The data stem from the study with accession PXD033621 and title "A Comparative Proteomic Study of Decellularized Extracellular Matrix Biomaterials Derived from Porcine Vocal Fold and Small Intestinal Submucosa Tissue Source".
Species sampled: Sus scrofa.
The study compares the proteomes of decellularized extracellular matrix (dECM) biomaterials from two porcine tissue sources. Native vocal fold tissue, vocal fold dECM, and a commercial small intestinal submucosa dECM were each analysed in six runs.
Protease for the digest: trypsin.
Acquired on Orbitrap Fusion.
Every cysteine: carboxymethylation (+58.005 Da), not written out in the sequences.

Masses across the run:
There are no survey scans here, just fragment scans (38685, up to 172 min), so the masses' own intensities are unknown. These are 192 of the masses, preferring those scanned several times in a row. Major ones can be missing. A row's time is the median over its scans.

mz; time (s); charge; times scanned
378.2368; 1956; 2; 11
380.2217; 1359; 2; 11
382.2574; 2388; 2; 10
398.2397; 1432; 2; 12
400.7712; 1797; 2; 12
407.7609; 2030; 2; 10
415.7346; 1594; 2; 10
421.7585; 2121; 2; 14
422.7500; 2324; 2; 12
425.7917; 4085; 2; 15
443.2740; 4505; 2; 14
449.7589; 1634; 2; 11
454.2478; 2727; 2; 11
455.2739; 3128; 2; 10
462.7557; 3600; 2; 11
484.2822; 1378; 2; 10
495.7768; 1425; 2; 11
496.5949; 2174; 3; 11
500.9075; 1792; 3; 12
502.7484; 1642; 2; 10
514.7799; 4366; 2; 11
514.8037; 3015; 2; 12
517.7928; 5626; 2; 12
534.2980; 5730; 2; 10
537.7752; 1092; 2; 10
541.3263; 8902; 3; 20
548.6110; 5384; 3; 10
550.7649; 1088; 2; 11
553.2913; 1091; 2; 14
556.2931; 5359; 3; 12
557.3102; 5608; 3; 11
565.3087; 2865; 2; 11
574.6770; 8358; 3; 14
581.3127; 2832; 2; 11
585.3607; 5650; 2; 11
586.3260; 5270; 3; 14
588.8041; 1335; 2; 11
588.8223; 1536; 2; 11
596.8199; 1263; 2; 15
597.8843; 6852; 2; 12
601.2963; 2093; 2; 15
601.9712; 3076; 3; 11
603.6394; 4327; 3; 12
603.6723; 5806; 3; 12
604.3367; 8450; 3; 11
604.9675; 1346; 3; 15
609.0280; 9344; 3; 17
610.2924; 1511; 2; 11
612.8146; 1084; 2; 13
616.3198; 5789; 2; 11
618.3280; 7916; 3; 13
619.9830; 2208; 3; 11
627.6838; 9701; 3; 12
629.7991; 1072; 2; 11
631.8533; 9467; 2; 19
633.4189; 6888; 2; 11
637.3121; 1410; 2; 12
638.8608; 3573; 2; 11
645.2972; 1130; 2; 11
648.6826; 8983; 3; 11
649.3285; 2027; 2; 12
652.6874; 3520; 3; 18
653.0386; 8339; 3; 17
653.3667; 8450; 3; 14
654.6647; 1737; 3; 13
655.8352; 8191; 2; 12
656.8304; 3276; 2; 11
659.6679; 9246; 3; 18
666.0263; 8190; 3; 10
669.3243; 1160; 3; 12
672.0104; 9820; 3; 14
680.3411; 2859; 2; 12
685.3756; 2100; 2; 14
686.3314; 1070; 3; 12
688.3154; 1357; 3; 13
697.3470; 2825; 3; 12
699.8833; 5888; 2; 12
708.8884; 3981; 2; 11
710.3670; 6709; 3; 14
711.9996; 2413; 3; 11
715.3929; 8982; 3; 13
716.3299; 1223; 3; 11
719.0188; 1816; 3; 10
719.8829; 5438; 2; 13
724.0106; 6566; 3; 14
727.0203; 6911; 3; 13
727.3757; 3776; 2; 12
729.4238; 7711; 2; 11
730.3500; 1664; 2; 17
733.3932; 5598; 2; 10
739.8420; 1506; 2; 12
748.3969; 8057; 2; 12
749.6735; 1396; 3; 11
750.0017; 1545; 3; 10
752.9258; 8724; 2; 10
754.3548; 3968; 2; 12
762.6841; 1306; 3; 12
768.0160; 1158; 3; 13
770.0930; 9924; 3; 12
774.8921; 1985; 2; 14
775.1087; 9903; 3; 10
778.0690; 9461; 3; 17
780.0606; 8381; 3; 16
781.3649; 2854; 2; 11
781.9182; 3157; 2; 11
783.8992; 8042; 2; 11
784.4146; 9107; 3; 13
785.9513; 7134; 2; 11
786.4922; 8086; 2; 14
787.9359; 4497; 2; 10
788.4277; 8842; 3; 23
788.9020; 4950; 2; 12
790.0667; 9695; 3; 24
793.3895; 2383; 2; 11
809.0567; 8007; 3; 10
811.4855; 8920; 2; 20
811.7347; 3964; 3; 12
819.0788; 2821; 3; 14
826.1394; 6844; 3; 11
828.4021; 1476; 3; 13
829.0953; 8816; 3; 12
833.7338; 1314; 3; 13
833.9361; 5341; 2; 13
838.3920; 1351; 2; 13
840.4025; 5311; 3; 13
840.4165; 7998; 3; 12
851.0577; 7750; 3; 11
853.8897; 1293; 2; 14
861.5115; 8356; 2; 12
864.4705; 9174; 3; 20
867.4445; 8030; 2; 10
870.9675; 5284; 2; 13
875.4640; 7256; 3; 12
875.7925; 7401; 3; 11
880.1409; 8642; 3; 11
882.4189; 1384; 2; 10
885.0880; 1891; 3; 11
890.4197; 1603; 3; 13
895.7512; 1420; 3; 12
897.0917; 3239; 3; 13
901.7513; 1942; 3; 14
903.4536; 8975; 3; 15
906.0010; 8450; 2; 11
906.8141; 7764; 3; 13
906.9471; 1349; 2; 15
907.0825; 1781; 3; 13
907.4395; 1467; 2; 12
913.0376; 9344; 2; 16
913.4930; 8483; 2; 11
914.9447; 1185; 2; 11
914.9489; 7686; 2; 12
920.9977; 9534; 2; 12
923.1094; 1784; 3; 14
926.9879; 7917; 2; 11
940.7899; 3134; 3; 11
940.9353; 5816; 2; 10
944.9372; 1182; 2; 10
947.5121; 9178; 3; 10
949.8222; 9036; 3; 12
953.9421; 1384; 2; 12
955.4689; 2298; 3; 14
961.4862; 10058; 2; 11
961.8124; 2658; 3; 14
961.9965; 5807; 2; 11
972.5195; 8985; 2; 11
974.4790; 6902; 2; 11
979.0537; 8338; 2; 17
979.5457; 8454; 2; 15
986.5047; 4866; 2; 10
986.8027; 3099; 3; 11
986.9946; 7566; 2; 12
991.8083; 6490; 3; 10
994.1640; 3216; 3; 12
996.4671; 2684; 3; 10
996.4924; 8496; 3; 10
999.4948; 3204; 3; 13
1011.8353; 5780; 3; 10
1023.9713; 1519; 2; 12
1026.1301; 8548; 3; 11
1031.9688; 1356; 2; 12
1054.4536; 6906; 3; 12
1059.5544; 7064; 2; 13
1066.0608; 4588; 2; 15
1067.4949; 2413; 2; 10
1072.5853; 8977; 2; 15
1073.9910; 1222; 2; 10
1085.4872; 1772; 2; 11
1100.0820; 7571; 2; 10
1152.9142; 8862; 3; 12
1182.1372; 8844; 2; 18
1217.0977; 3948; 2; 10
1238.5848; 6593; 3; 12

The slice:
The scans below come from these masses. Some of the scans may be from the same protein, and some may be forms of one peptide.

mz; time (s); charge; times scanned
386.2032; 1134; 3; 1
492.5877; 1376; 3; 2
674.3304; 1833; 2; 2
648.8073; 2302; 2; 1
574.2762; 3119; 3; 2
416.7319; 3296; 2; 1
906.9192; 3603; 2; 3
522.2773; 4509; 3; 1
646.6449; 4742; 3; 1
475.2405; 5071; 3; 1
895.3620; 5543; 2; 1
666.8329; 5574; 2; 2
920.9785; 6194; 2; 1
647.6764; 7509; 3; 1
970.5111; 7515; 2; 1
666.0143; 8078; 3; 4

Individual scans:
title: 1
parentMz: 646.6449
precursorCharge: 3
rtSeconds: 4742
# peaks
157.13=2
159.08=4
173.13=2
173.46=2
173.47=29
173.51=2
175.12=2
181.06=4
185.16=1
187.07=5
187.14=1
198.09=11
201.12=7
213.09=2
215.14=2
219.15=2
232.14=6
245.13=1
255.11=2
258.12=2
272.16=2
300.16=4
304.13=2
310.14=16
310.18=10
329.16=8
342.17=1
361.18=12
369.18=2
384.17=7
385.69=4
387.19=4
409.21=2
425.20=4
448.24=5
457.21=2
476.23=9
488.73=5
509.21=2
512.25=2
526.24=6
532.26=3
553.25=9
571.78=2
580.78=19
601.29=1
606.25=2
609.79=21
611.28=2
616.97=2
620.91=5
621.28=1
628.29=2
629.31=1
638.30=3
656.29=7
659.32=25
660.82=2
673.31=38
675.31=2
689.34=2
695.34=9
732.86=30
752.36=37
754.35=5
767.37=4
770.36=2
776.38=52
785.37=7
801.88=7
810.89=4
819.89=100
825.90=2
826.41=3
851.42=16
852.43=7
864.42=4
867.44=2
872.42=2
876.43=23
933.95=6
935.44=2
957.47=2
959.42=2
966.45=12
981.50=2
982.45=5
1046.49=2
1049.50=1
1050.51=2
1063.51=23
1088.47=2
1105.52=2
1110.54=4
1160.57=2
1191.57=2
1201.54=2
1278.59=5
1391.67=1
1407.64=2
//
First choice: ADISSFVIESAERGDEGR
Estimated probability: 99%
Other candidates: none found
Matched peaks:
a2	159.08
internal IS-28	173.13
y1	175.12
b2	187.07
internal IS	201.12
y2	232.14
a3	272.16
b3	300.16
internal RGD	329.16
y3	361.18
b4-18	369.18
b4	387.19
y9^2	488.73
y10^2	553.25
y11^2	609.79
y12^2	659.32
y6	689.34
y13^2	732.86
y14-18^2	767.37
y14^2	776.38
y15-18^2	810.89
y15^2	819.89
y16^2	876.43
y17^2	933.95
y9-17	959.42
y10-17	1088.47
y11-17	1201.54

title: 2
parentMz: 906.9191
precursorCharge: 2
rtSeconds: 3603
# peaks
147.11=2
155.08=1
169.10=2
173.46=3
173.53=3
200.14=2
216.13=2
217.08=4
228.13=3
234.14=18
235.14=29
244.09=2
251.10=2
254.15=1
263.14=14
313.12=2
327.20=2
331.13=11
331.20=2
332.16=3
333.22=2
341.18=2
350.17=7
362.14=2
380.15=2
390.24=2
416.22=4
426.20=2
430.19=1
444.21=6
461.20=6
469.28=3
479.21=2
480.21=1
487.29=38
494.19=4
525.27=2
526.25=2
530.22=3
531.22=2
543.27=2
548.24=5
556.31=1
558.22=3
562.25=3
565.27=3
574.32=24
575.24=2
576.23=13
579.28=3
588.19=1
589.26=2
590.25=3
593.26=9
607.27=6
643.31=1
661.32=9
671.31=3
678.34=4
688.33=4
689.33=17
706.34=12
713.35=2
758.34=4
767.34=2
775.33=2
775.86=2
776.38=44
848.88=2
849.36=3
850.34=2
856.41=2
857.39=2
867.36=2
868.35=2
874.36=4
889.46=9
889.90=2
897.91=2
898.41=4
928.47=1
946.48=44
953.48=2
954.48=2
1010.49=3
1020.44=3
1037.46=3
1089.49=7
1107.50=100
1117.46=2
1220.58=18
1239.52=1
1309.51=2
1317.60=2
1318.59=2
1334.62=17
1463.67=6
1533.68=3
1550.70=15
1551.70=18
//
First choice: VYSENICGLSDSPGVSK
Estimated probability: 99%
Other candidates: none found
Matched peaks:
y1	147.11
internal PG	155.08
internal NI-28	200.14
y2-18	216.13
internal SE	217.08
internal NI	228.13
y2	234.14
a2	235.14
internal EN	244.09
internal YS	251.10
internal PGV	254.15
b2	263.14
internal SEN-18	313.12
internal SEN	331.13
b3-18	332.16
y3	333.22
internal SPGV	341.18
b3	350.17
y4	390.24
internal SENI	444.21
b4-18	461.20
y5-18	469.28
b4	479.21
y5	487.29
internal YSEN	494.19
y6-18	556.31
y6	574.32
b5-18	575.24
b5-17	576.23
b5	593.26
a6	678.34
b6-18	688.33
b6	706.34
y15-17^2	767.34
y15^2	775.86
y8	776.38
y16-17^2	848.88
b7	867.36
y9	889.46
parent-18^2	897.91
parent-17^2	898.41
y10-18	928.47
y10	946.48
b9	1037.46
y11-18	1089.49
y11	1107.50
y12	1220.58
b11	1239.52
y13-17	1317.60
y13-17 iso1	1318.59
y13	1334.62
y14	1463.67
y15-17	1533.68
y15	1550.70
y15 iso1	1551.70

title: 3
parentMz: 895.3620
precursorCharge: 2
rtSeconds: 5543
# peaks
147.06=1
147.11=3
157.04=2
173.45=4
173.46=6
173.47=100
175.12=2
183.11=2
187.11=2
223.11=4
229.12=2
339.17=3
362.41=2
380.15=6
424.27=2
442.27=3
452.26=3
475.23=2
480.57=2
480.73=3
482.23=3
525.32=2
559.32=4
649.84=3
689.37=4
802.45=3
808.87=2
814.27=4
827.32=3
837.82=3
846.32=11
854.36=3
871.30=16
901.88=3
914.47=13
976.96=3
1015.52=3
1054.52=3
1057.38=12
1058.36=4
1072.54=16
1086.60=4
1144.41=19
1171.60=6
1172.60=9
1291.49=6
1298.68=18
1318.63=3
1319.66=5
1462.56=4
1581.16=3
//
First choice: LDVGNFSWGSECCTR
Estimated probability: 99%
Other candidates: none found
Matched peaks:
y1	175.12
b2	229.12
b5-17	482.23
y6	814.27
y7	871.30
y8	1057.38
y9	1144.41
y10	1291.49
y12	1462.56
Likely co-fragmented peptide: ELGGLFVGTPEEPSLSR [z=2] - y5 559.32, y8 914.47, y9 1015.52, y10 1072.54

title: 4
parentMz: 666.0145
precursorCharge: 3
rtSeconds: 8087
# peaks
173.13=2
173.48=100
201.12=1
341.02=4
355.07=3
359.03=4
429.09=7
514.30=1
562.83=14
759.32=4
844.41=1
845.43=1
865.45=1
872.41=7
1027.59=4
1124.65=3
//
First choice: KDDDDLGIPPEIWELLK
Estimated probability: 60%
Other candidates: none found
Matched peaks:
y8^2	514.30
y9^2	562.83
b7	759.32
b8	872.41
y8	1027.59
y9	1124.65

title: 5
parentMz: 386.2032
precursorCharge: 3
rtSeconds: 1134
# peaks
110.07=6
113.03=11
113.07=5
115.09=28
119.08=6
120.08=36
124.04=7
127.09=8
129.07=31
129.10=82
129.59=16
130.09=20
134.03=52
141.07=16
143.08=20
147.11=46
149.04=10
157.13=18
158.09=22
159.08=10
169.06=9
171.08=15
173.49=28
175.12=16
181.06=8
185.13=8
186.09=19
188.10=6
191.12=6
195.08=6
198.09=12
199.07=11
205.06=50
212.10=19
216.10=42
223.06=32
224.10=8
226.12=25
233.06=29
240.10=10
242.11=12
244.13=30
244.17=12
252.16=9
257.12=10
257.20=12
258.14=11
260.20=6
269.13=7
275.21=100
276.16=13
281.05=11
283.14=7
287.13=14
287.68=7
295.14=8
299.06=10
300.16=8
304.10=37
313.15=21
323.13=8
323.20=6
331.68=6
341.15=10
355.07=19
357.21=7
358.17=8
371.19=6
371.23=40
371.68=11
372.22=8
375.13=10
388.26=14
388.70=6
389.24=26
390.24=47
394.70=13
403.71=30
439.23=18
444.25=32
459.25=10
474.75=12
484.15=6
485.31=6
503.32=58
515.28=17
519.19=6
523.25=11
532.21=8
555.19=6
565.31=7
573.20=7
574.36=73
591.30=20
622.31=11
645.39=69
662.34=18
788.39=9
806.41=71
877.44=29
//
First choice: QDPQNADLKK
Estimated probability: 95%
Other candidates: none found
Matched peaks:
y1-18	129.10
y2-17^2	129.59
y1-17	130.09
y1	147.11
a2	216.10
y4^2	252.16
y2-18	257.20
y2	275.21
y5^2	287.68
internal ADL	300.16
a3	313.15
b3-18	323.13
b3	341.15
internal DLK	357.21
y4-18	485.31
y4	503.32
y5	574.36

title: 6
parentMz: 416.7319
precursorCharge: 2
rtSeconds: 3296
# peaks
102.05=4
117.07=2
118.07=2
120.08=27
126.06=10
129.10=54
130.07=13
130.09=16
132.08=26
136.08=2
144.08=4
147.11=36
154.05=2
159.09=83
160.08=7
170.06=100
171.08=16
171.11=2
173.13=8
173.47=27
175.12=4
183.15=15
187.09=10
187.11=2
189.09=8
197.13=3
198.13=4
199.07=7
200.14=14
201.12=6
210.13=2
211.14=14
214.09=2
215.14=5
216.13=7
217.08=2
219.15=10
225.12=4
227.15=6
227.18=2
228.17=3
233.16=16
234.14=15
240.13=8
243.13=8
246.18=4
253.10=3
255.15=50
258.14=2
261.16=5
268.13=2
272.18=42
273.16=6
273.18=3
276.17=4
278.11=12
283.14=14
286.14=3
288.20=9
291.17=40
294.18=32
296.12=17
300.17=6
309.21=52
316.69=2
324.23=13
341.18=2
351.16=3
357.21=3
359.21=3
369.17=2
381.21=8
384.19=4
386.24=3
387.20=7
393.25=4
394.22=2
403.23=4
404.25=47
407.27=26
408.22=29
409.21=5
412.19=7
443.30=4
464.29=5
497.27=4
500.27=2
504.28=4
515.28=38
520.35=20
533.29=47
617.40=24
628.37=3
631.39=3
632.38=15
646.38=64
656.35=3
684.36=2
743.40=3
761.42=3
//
First choice: WLELGSK
Estimated probability: 99%
Other candidates: none found
Matched peaks:
immonium E	102.05
y1-18	129.10
y1-17	130.09
y1	147.11
immonium W	159.09
y2-18	216.13
y2	234.14
y5-18^2	258.14
a2	272.18
y3-18	273.16
y3	291.17
b2	300.17
y4-18	386.24
y4	404.25
parent-17^2	408.22
y5-18	515.28
y5	533.29
y6-18	628.37
y6	646.38

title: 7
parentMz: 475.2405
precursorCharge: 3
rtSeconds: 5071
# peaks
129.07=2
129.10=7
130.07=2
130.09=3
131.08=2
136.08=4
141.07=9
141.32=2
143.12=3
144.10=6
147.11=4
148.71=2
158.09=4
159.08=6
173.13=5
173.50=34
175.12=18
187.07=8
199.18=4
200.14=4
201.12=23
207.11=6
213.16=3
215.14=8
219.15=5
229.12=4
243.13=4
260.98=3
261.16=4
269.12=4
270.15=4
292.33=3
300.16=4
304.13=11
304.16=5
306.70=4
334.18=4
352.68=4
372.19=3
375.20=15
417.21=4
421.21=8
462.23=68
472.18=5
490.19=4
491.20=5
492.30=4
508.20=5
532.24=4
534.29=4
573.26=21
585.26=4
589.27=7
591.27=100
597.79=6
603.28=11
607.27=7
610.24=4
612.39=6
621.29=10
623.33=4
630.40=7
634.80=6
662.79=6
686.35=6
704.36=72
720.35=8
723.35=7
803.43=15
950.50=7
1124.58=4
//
Relative to scan 1, this peptide measures about 514.21 Da lighter. Recurring here: that scan's b2, b3 and y1. Shifted by that mass, divided by the ion's charge: that scan's y11^2 to 352.68 (y6^2 here).
First choice: ADISSFVIESAER
Estimated probability: 99%
Other candidates: none found
Matched peaks:
y1-17	158.09
a2	159.08
internal IS-28	173.13
y1	175.12
b2	187.07
internal IS	201.12
internal VI	213.16
internal IE-28	215.14
internal DI	229.12
internal IE	243.13
b3	300.16
y2	304.16
internal SFV	334.18
y6^2	352.68
y3	375.20
internal SSFV	421.21
y4	462.23
y5-18	573.26
y5	591.27
b6-18	603.28
b6	621.29
y6-18	686.35
y6	704.36
b7	720.35
y7	803.43
y8	950.50

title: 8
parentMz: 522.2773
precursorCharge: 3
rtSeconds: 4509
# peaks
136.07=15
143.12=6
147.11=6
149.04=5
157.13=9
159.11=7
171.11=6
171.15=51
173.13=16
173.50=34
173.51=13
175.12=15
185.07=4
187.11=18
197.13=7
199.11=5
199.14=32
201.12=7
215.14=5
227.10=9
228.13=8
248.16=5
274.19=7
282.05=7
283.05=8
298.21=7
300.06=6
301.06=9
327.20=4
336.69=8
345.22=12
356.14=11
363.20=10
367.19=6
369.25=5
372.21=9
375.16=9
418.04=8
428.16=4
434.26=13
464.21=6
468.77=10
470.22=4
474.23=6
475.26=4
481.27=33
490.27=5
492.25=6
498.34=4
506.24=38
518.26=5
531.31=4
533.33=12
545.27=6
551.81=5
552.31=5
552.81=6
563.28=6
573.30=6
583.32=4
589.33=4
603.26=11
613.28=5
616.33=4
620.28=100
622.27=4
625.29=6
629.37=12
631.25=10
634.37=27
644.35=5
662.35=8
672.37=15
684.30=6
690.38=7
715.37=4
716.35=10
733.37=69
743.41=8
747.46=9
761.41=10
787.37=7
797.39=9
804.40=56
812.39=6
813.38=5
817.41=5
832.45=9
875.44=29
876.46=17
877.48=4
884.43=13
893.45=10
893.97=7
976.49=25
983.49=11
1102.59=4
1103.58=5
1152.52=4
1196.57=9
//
First choice: VVVAGYTAALNCAVR
Estimated probability: 99%
Other candidates: none found
Matched peaks:
immonium Y	136.07
internal VA-28	143.12
internal VA	171.11
a2	171.15
y1	175.12
b2	199.14
internal LN	228.13
y2	274.19
b3	298.21
internal VVAG	327.20
y3	345.22
y6^2	367.19
b4	369.25
y4	506.24
b6	589.33
y5-17	603.26
y5	620.28
b7-18	672.37
b7	690.38
y6	733.37
b8-18	743.41
b8	761.41
y7-17	787.37
y7	804.40
b9	832.45
y8	875.44
y9	976.49
y11	1196.57

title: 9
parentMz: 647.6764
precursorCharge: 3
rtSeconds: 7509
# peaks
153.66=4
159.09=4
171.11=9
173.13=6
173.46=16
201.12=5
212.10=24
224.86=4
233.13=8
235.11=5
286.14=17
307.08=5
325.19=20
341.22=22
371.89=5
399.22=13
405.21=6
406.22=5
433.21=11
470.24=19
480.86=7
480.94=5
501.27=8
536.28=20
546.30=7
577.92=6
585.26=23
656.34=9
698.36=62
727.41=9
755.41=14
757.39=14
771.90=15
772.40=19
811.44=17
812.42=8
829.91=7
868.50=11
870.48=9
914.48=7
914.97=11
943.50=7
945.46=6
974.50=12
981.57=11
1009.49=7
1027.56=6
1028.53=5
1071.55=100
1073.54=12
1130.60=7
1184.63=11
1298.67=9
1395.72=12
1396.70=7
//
First choice: VTTVGEDWAILVWEPPK via the M+1 peak
Estimated probability: 85%
Other candidates: none found
Matched peaks:
immonium W	159.09
y3^2	171.11
a2	173.13
b2	201.12
y3	341.22
y5	656.34
y6	755.41
y7	868.50
y8	981.57

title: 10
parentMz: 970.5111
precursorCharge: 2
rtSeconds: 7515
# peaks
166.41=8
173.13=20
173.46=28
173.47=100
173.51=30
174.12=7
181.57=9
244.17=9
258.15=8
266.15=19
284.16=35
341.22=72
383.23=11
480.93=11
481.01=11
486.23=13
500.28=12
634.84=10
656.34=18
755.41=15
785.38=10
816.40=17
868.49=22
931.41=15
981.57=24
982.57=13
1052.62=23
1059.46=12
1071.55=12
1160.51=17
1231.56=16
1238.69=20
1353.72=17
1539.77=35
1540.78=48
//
First choice: VTTVGEDWAILVWEPPK
Estimated probability: 99%
Other candidates: none found
Matched peaks:
a2	173.13
y2	244.17
internal TVG	258.15
b3-18	284.16
y3	341.22
b4-18	383.23
internal DWAI	486.23
y5	656.34
y6	755.41
y7	868.49
y8	981.57
y9	1052.62
y10	1238.69
y11	1353.72
y13	1539.77
y13 iso1	1540.78

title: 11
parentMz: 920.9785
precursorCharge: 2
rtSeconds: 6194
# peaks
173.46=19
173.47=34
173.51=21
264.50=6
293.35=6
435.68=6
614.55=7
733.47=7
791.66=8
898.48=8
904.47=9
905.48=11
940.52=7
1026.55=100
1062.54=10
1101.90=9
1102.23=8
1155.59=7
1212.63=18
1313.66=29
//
First choice: LDVSITGEPPPVATWMK
Estimated probability: 90%
Other candidates: none found
Matched peaks:
y9	1026.55
y10	1155.59
y11	1212.63
y12	1313.66

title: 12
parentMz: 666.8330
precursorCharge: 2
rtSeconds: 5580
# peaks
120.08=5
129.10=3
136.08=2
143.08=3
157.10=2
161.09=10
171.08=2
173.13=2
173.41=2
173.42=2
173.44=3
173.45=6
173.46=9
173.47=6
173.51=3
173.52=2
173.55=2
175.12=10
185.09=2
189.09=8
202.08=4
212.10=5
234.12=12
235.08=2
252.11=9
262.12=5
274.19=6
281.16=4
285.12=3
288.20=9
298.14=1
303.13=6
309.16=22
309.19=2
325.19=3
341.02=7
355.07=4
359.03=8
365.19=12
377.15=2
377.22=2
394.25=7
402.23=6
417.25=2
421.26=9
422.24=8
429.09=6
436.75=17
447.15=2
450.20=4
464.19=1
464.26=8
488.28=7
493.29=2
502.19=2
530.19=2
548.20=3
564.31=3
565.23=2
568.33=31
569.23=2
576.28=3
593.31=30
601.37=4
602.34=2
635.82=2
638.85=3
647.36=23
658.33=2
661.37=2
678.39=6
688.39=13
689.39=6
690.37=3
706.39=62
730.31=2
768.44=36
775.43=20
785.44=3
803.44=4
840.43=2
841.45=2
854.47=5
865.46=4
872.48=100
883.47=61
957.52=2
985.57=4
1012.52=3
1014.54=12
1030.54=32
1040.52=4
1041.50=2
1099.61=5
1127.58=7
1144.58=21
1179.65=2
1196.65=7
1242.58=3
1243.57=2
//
First choice: TSNFDTVFFVR
Estimated probability: 99%
Other candidates: none found
Matched peaks:
immonium F	120.08
a2	161.09
b2-18	171.08
y1	175.12
b2	189.09
y2	274.19
b3-18	285.12
b3	303.13
internal NFD	377.15
y3	421.26
b4	450.20
b5-17	548.20
b5	565.23
y4	568.33
y6	768.44
y7-18	865.46
y7	883.47
y8-18	1012.52
y8	1030.54
y9	1144.58
Likely co-fragmented peptide: NHLVEIPPNLPSSLAELR [z=3] - b2 252.11, y2 288.20, b3 365.19, y3 417.25, b4 464.26, y4 488.28, b5 593.31, y5 601.37, b6 706.39, y7 775.43, b7 803.44, y8 872.48, y9 985.57, b9 1014.54, y10 1099.61

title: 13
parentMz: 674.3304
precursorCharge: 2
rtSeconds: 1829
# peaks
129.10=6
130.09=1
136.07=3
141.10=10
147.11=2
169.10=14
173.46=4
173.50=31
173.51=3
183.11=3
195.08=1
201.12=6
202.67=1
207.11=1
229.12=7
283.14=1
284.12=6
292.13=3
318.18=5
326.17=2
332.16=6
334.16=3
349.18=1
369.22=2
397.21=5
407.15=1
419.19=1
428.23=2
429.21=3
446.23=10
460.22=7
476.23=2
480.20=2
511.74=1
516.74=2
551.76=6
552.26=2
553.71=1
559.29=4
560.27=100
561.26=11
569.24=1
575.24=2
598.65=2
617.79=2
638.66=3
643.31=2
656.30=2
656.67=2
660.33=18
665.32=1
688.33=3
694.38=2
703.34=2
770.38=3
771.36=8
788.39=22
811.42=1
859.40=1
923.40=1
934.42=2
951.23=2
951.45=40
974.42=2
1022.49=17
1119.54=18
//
First choice: LDPAYQVDQGNK
Estimated probability: 99%
Other candidates: none found
Matched peaks:
y1-18	129.10
y1-17	130.09
immonium Y	136.07
internal PA-28	141.10
y1	147.11
internal PA	169.10
a2	201.12
b2	229.12
internal DPA	284.12
internal YQ	292.13
y3	318.18
b3	326.17
internal PAY	332.16
a4	369.22
b4	397.21
y4-18	428.23
y4-17	429.21
y4	446.23
internal PAYQ	460.22
y8^2	476.23
y9^2	511.74
y10-17^2	551.76
internal PAYQV	559.29
b5	560.27
y5	561.26
y11^2	617.79
y6-17	643.31
y6	660.33
parent-18^2	665.32
b6	688.33
b7-17	770.38
y7-17	771.36
y7	788.39
y8-17	934.42
y8	951.45
y9	1022.49
y10	1119.54

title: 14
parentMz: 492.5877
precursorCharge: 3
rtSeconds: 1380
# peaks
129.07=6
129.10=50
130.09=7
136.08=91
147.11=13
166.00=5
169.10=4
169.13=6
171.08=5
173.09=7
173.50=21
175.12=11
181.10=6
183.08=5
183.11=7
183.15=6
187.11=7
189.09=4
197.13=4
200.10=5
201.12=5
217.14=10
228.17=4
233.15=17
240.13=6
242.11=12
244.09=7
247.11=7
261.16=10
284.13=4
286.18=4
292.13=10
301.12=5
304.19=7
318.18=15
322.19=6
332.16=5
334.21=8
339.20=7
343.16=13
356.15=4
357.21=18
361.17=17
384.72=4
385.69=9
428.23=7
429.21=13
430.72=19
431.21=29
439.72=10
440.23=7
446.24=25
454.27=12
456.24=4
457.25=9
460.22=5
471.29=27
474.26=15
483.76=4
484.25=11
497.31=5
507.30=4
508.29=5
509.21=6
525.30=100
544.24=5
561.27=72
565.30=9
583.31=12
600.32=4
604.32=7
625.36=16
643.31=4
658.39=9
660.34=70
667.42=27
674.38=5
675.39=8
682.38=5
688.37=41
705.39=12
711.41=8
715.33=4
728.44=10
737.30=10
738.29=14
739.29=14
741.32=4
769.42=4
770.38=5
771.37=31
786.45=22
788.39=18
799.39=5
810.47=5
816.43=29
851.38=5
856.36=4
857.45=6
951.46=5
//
Against scan 13, the neutral mass is about 128.10 Da heavier. Recurring here: scan 13's y1, y3, y4, y5, y6, y7 and y8. Shifted by that mass: that scan's b2 to 357.21 (b3 here), b3 to 454.27 (b4 here), b4 to 525.30 (b5 here), b5 to 688.37 (b6 here), b6 to 816.43 (b7 here).
First choice: KLDPAYQVDQGNK
Estimated probability: 99%
Other candidates: none found
Matched peaks:
y1-18	129.10
y1-17	130.09
immonium Y	136.08
y1	147.11
internal PA	169.10
internal DQ	244.09
y2	261.16
internal DPA	284.13
internal YQ	292.13
internal DQG	301.12
y3	318.18
internal PAY	332.16
b3-18	339.20
internal QVD	343.16
b3	357.21
y7-18^2	385.69
y4-18	428.23
y4-17	429.21
y4	446.24
b4	454.27
internal PAYQ	460.22
a5	497.31
b5-18	507.30
b5	525.30
y5-17	544.24
y5	561.27
y6-17	643.31
y6	660.34
b6	688.37
y7-18	770.38
y7-17	771.37
y7	788.39
b7-17	799.39
b7	816.43
y8	951.46

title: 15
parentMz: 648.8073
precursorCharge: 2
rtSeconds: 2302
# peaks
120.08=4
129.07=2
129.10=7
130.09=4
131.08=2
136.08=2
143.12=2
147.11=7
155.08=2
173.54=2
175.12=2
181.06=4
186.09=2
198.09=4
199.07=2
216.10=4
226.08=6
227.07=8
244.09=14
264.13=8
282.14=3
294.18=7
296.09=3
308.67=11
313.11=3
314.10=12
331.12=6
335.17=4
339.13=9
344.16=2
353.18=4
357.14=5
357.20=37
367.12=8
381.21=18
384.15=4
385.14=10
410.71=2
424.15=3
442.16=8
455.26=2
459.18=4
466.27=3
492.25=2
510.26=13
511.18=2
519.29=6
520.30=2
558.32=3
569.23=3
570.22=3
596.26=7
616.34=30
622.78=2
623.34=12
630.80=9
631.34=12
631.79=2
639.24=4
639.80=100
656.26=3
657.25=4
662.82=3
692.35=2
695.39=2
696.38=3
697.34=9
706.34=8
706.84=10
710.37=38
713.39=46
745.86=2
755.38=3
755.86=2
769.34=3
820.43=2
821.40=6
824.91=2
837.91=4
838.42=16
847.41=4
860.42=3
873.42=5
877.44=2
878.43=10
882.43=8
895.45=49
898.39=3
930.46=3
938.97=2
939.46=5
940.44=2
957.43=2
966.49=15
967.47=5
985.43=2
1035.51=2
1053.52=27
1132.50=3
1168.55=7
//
First choice: QDSAGQSLESFK
Estimated probability: 99%
Other candidates: none found
Matched peaks:
immonium F	120.08
internal AG	129.07
y1-18	129.10
y1-17	130.09
y1	147.11
internal GQ	186.09
a2	216.10
b2-18	226.08
b2-17	227.07
b2	244.09
y2	294.18
b3-18	313.11
b3-17	314.10
b3	331.12
internal SAGQ	344.16
y3	381.21
b4-18	384.15
b4-17	385.14
y7-18^2	410.71
b5-17	442.16
b5	459.18
y4-18	492.25
y4	510.26
b6-18	569.23
b6-17	570.22
y5	623.34
parent-18^2	639.80
b7-18	656.26
b7-17	657.25
y6	710.37
b8-18	769.34
y7-18	820.43
y7-17	821.40
y7	838.42
y8-18	877.44
y8-17	878.43
y8	895.45
b9-18	898.39
y9	966.49
b10-18	985.43
y10-18	1035.51
y10	1053.52
y11	1168.55
Likely co-fragmented peptide: KPGTAPAKDEEEASPPSALPPGLSSR [z=4] - y1 175.12, b5 455.26, y5 519.29, y6 616.34, y7 713.39

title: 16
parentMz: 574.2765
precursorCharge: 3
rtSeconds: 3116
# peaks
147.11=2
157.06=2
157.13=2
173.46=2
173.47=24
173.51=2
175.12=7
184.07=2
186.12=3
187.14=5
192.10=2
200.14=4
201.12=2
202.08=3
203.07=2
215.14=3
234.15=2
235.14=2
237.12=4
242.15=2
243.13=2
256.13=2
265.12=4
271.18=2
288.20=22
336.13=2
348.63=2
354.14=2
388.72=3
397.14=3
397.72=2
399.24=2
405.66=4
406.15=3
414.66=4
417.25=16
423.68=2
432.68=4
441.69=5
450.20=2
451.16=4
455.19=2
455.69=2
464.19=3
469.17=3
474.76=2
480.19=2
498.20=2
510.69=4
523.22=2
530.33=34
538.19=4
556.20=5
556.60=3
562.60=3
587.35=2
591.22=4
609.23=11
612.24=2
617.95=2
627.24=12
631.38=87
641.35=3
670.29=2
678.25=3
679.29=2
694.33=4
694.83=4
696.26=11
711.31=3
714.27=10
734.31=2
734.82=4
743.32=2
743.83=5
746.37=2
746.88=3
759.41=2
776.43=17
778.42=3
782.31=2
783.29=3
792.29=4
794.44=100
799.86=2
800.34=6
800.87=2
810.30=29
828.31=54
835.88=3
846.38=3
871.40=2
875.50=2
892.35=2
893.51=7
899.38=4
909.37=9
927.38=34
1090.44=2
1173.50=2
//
First choice: ESHDSASNVYTLELR
Estimated probability: 99%
Other candidates: none found
Matched peaks:
y1	175.12
internal SN-18	184.07
internal TL-28	187.14
internal SN	202.08
internal DS	203.07
internal TL	215.14
internal YT-28	237.12
internal LE	243.13
internal YT	265.12
y2-17	271.18
y2	288.20
b3-18	336.13
b7-18^2	348.63
b3	354.14
y6-18^2	388.72
y6^2	397.72
y3-18	399.24
b8-18^2	405.66
b8-17^2	406.15
b8^2	414.66
y3	417.25
b4-18	451.16
b9-18^2	455.19
b9-18^2 iso1	455.69
b9^2	464.19
b4	469.17
y4	530.33
b5-18	538.19
b5	556.20
b6-18	609.23
b6	627.24
y5	631.38
b7-18	696.26
b7	714.27
y6-18	776.43
y6	794.44
b8-18	810.30
b8	828.31
y7-18	875.50
y7	893.51
a9	899.38
b9-18	909.37
b9	927.38
b10	1090.44

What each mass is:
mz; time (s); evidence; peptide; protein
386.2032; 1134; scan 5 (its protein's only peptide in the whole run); QDPQNADLKK; PHD finger protein 21A (A0A4X1SEX6) (rests on one peptide)
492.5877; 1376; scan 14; KLDPAYQVDQGNK; Myosin-binding protein C, fast-type (A0A8D1L1H3)
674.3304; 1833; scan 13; LDPAYQVDQGNK; Myosin-binding protein C, fast-type (A0A8D1L1H3)
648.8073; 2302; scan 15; QDSAGQSLESFK; Myosin-binding protein C, fast-type (A0A8D1L1H3)
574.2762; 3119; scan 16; ESHDSASNVYTLELR; Myosin-binding protein C, fast-type (A0A8D1L1H3)
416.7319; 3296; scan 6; WLELGSK; Myosin-binding protein C, fast-type (A0A8D1L1H3)
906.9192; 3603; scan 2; VYSENICGLSDSPGVSK; Myosin-binding protein C, fast-type (A0A8D1L1H3)
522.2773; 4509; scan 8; VVVAGYTAALNCAVR; Myosin-binding protein C, fast-type (A0A8D1L1H3)
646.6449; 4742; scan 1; ADISSFVIESAERGDEGR; Myosin-binding protein C, fast-type (A0A8D1L1H3)
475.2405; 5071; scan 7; ADISSFVIESAER; Myosin-binding protein C, fast-type (A0A8D1L1H3)
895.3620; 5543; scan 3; LDVGNFSWGSECCTR; RPS8
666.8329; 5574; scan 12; TSNFDTVFFVR; Myosin-binding protein C, fast-type (A0A8D1L1H3)
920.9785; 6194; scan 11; LDVSITGEPPPVATWMK; Myosin-binding protein C, fast-type (A0A8D1L1H3)
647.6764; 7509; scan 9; VTTVGEDWAILVWEPPK via the M+1 peak; Myosin-binding protein C, fast-type (A0A8D1L1H3)
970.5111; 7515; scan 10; VTTVGEDWAILVWEPPK; Myosin-binding protein C, fast-type (A0A8D1L1H3)
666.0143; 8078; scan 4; KDDDDLGIPPEIWELLK (uncertain); Myosin-binding protein C, fast-type (A0A8D1L1H3), if the peptide is right

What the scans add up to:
- Scans 1, 2, 6, 7, 8, 9, 10, 11, 12, 13, 14, 15 and 16: 12 peptides of Myosin-binding protein C, fast-type (A0A8D1L1H3). These scans cover residues 93-99, 108-122, 158-169, 240-252, 543-559, 577-594, 626-642, 869-879, 985-1001 and 1037-1051 of its 1190 residues. Scan 4 may belong here too.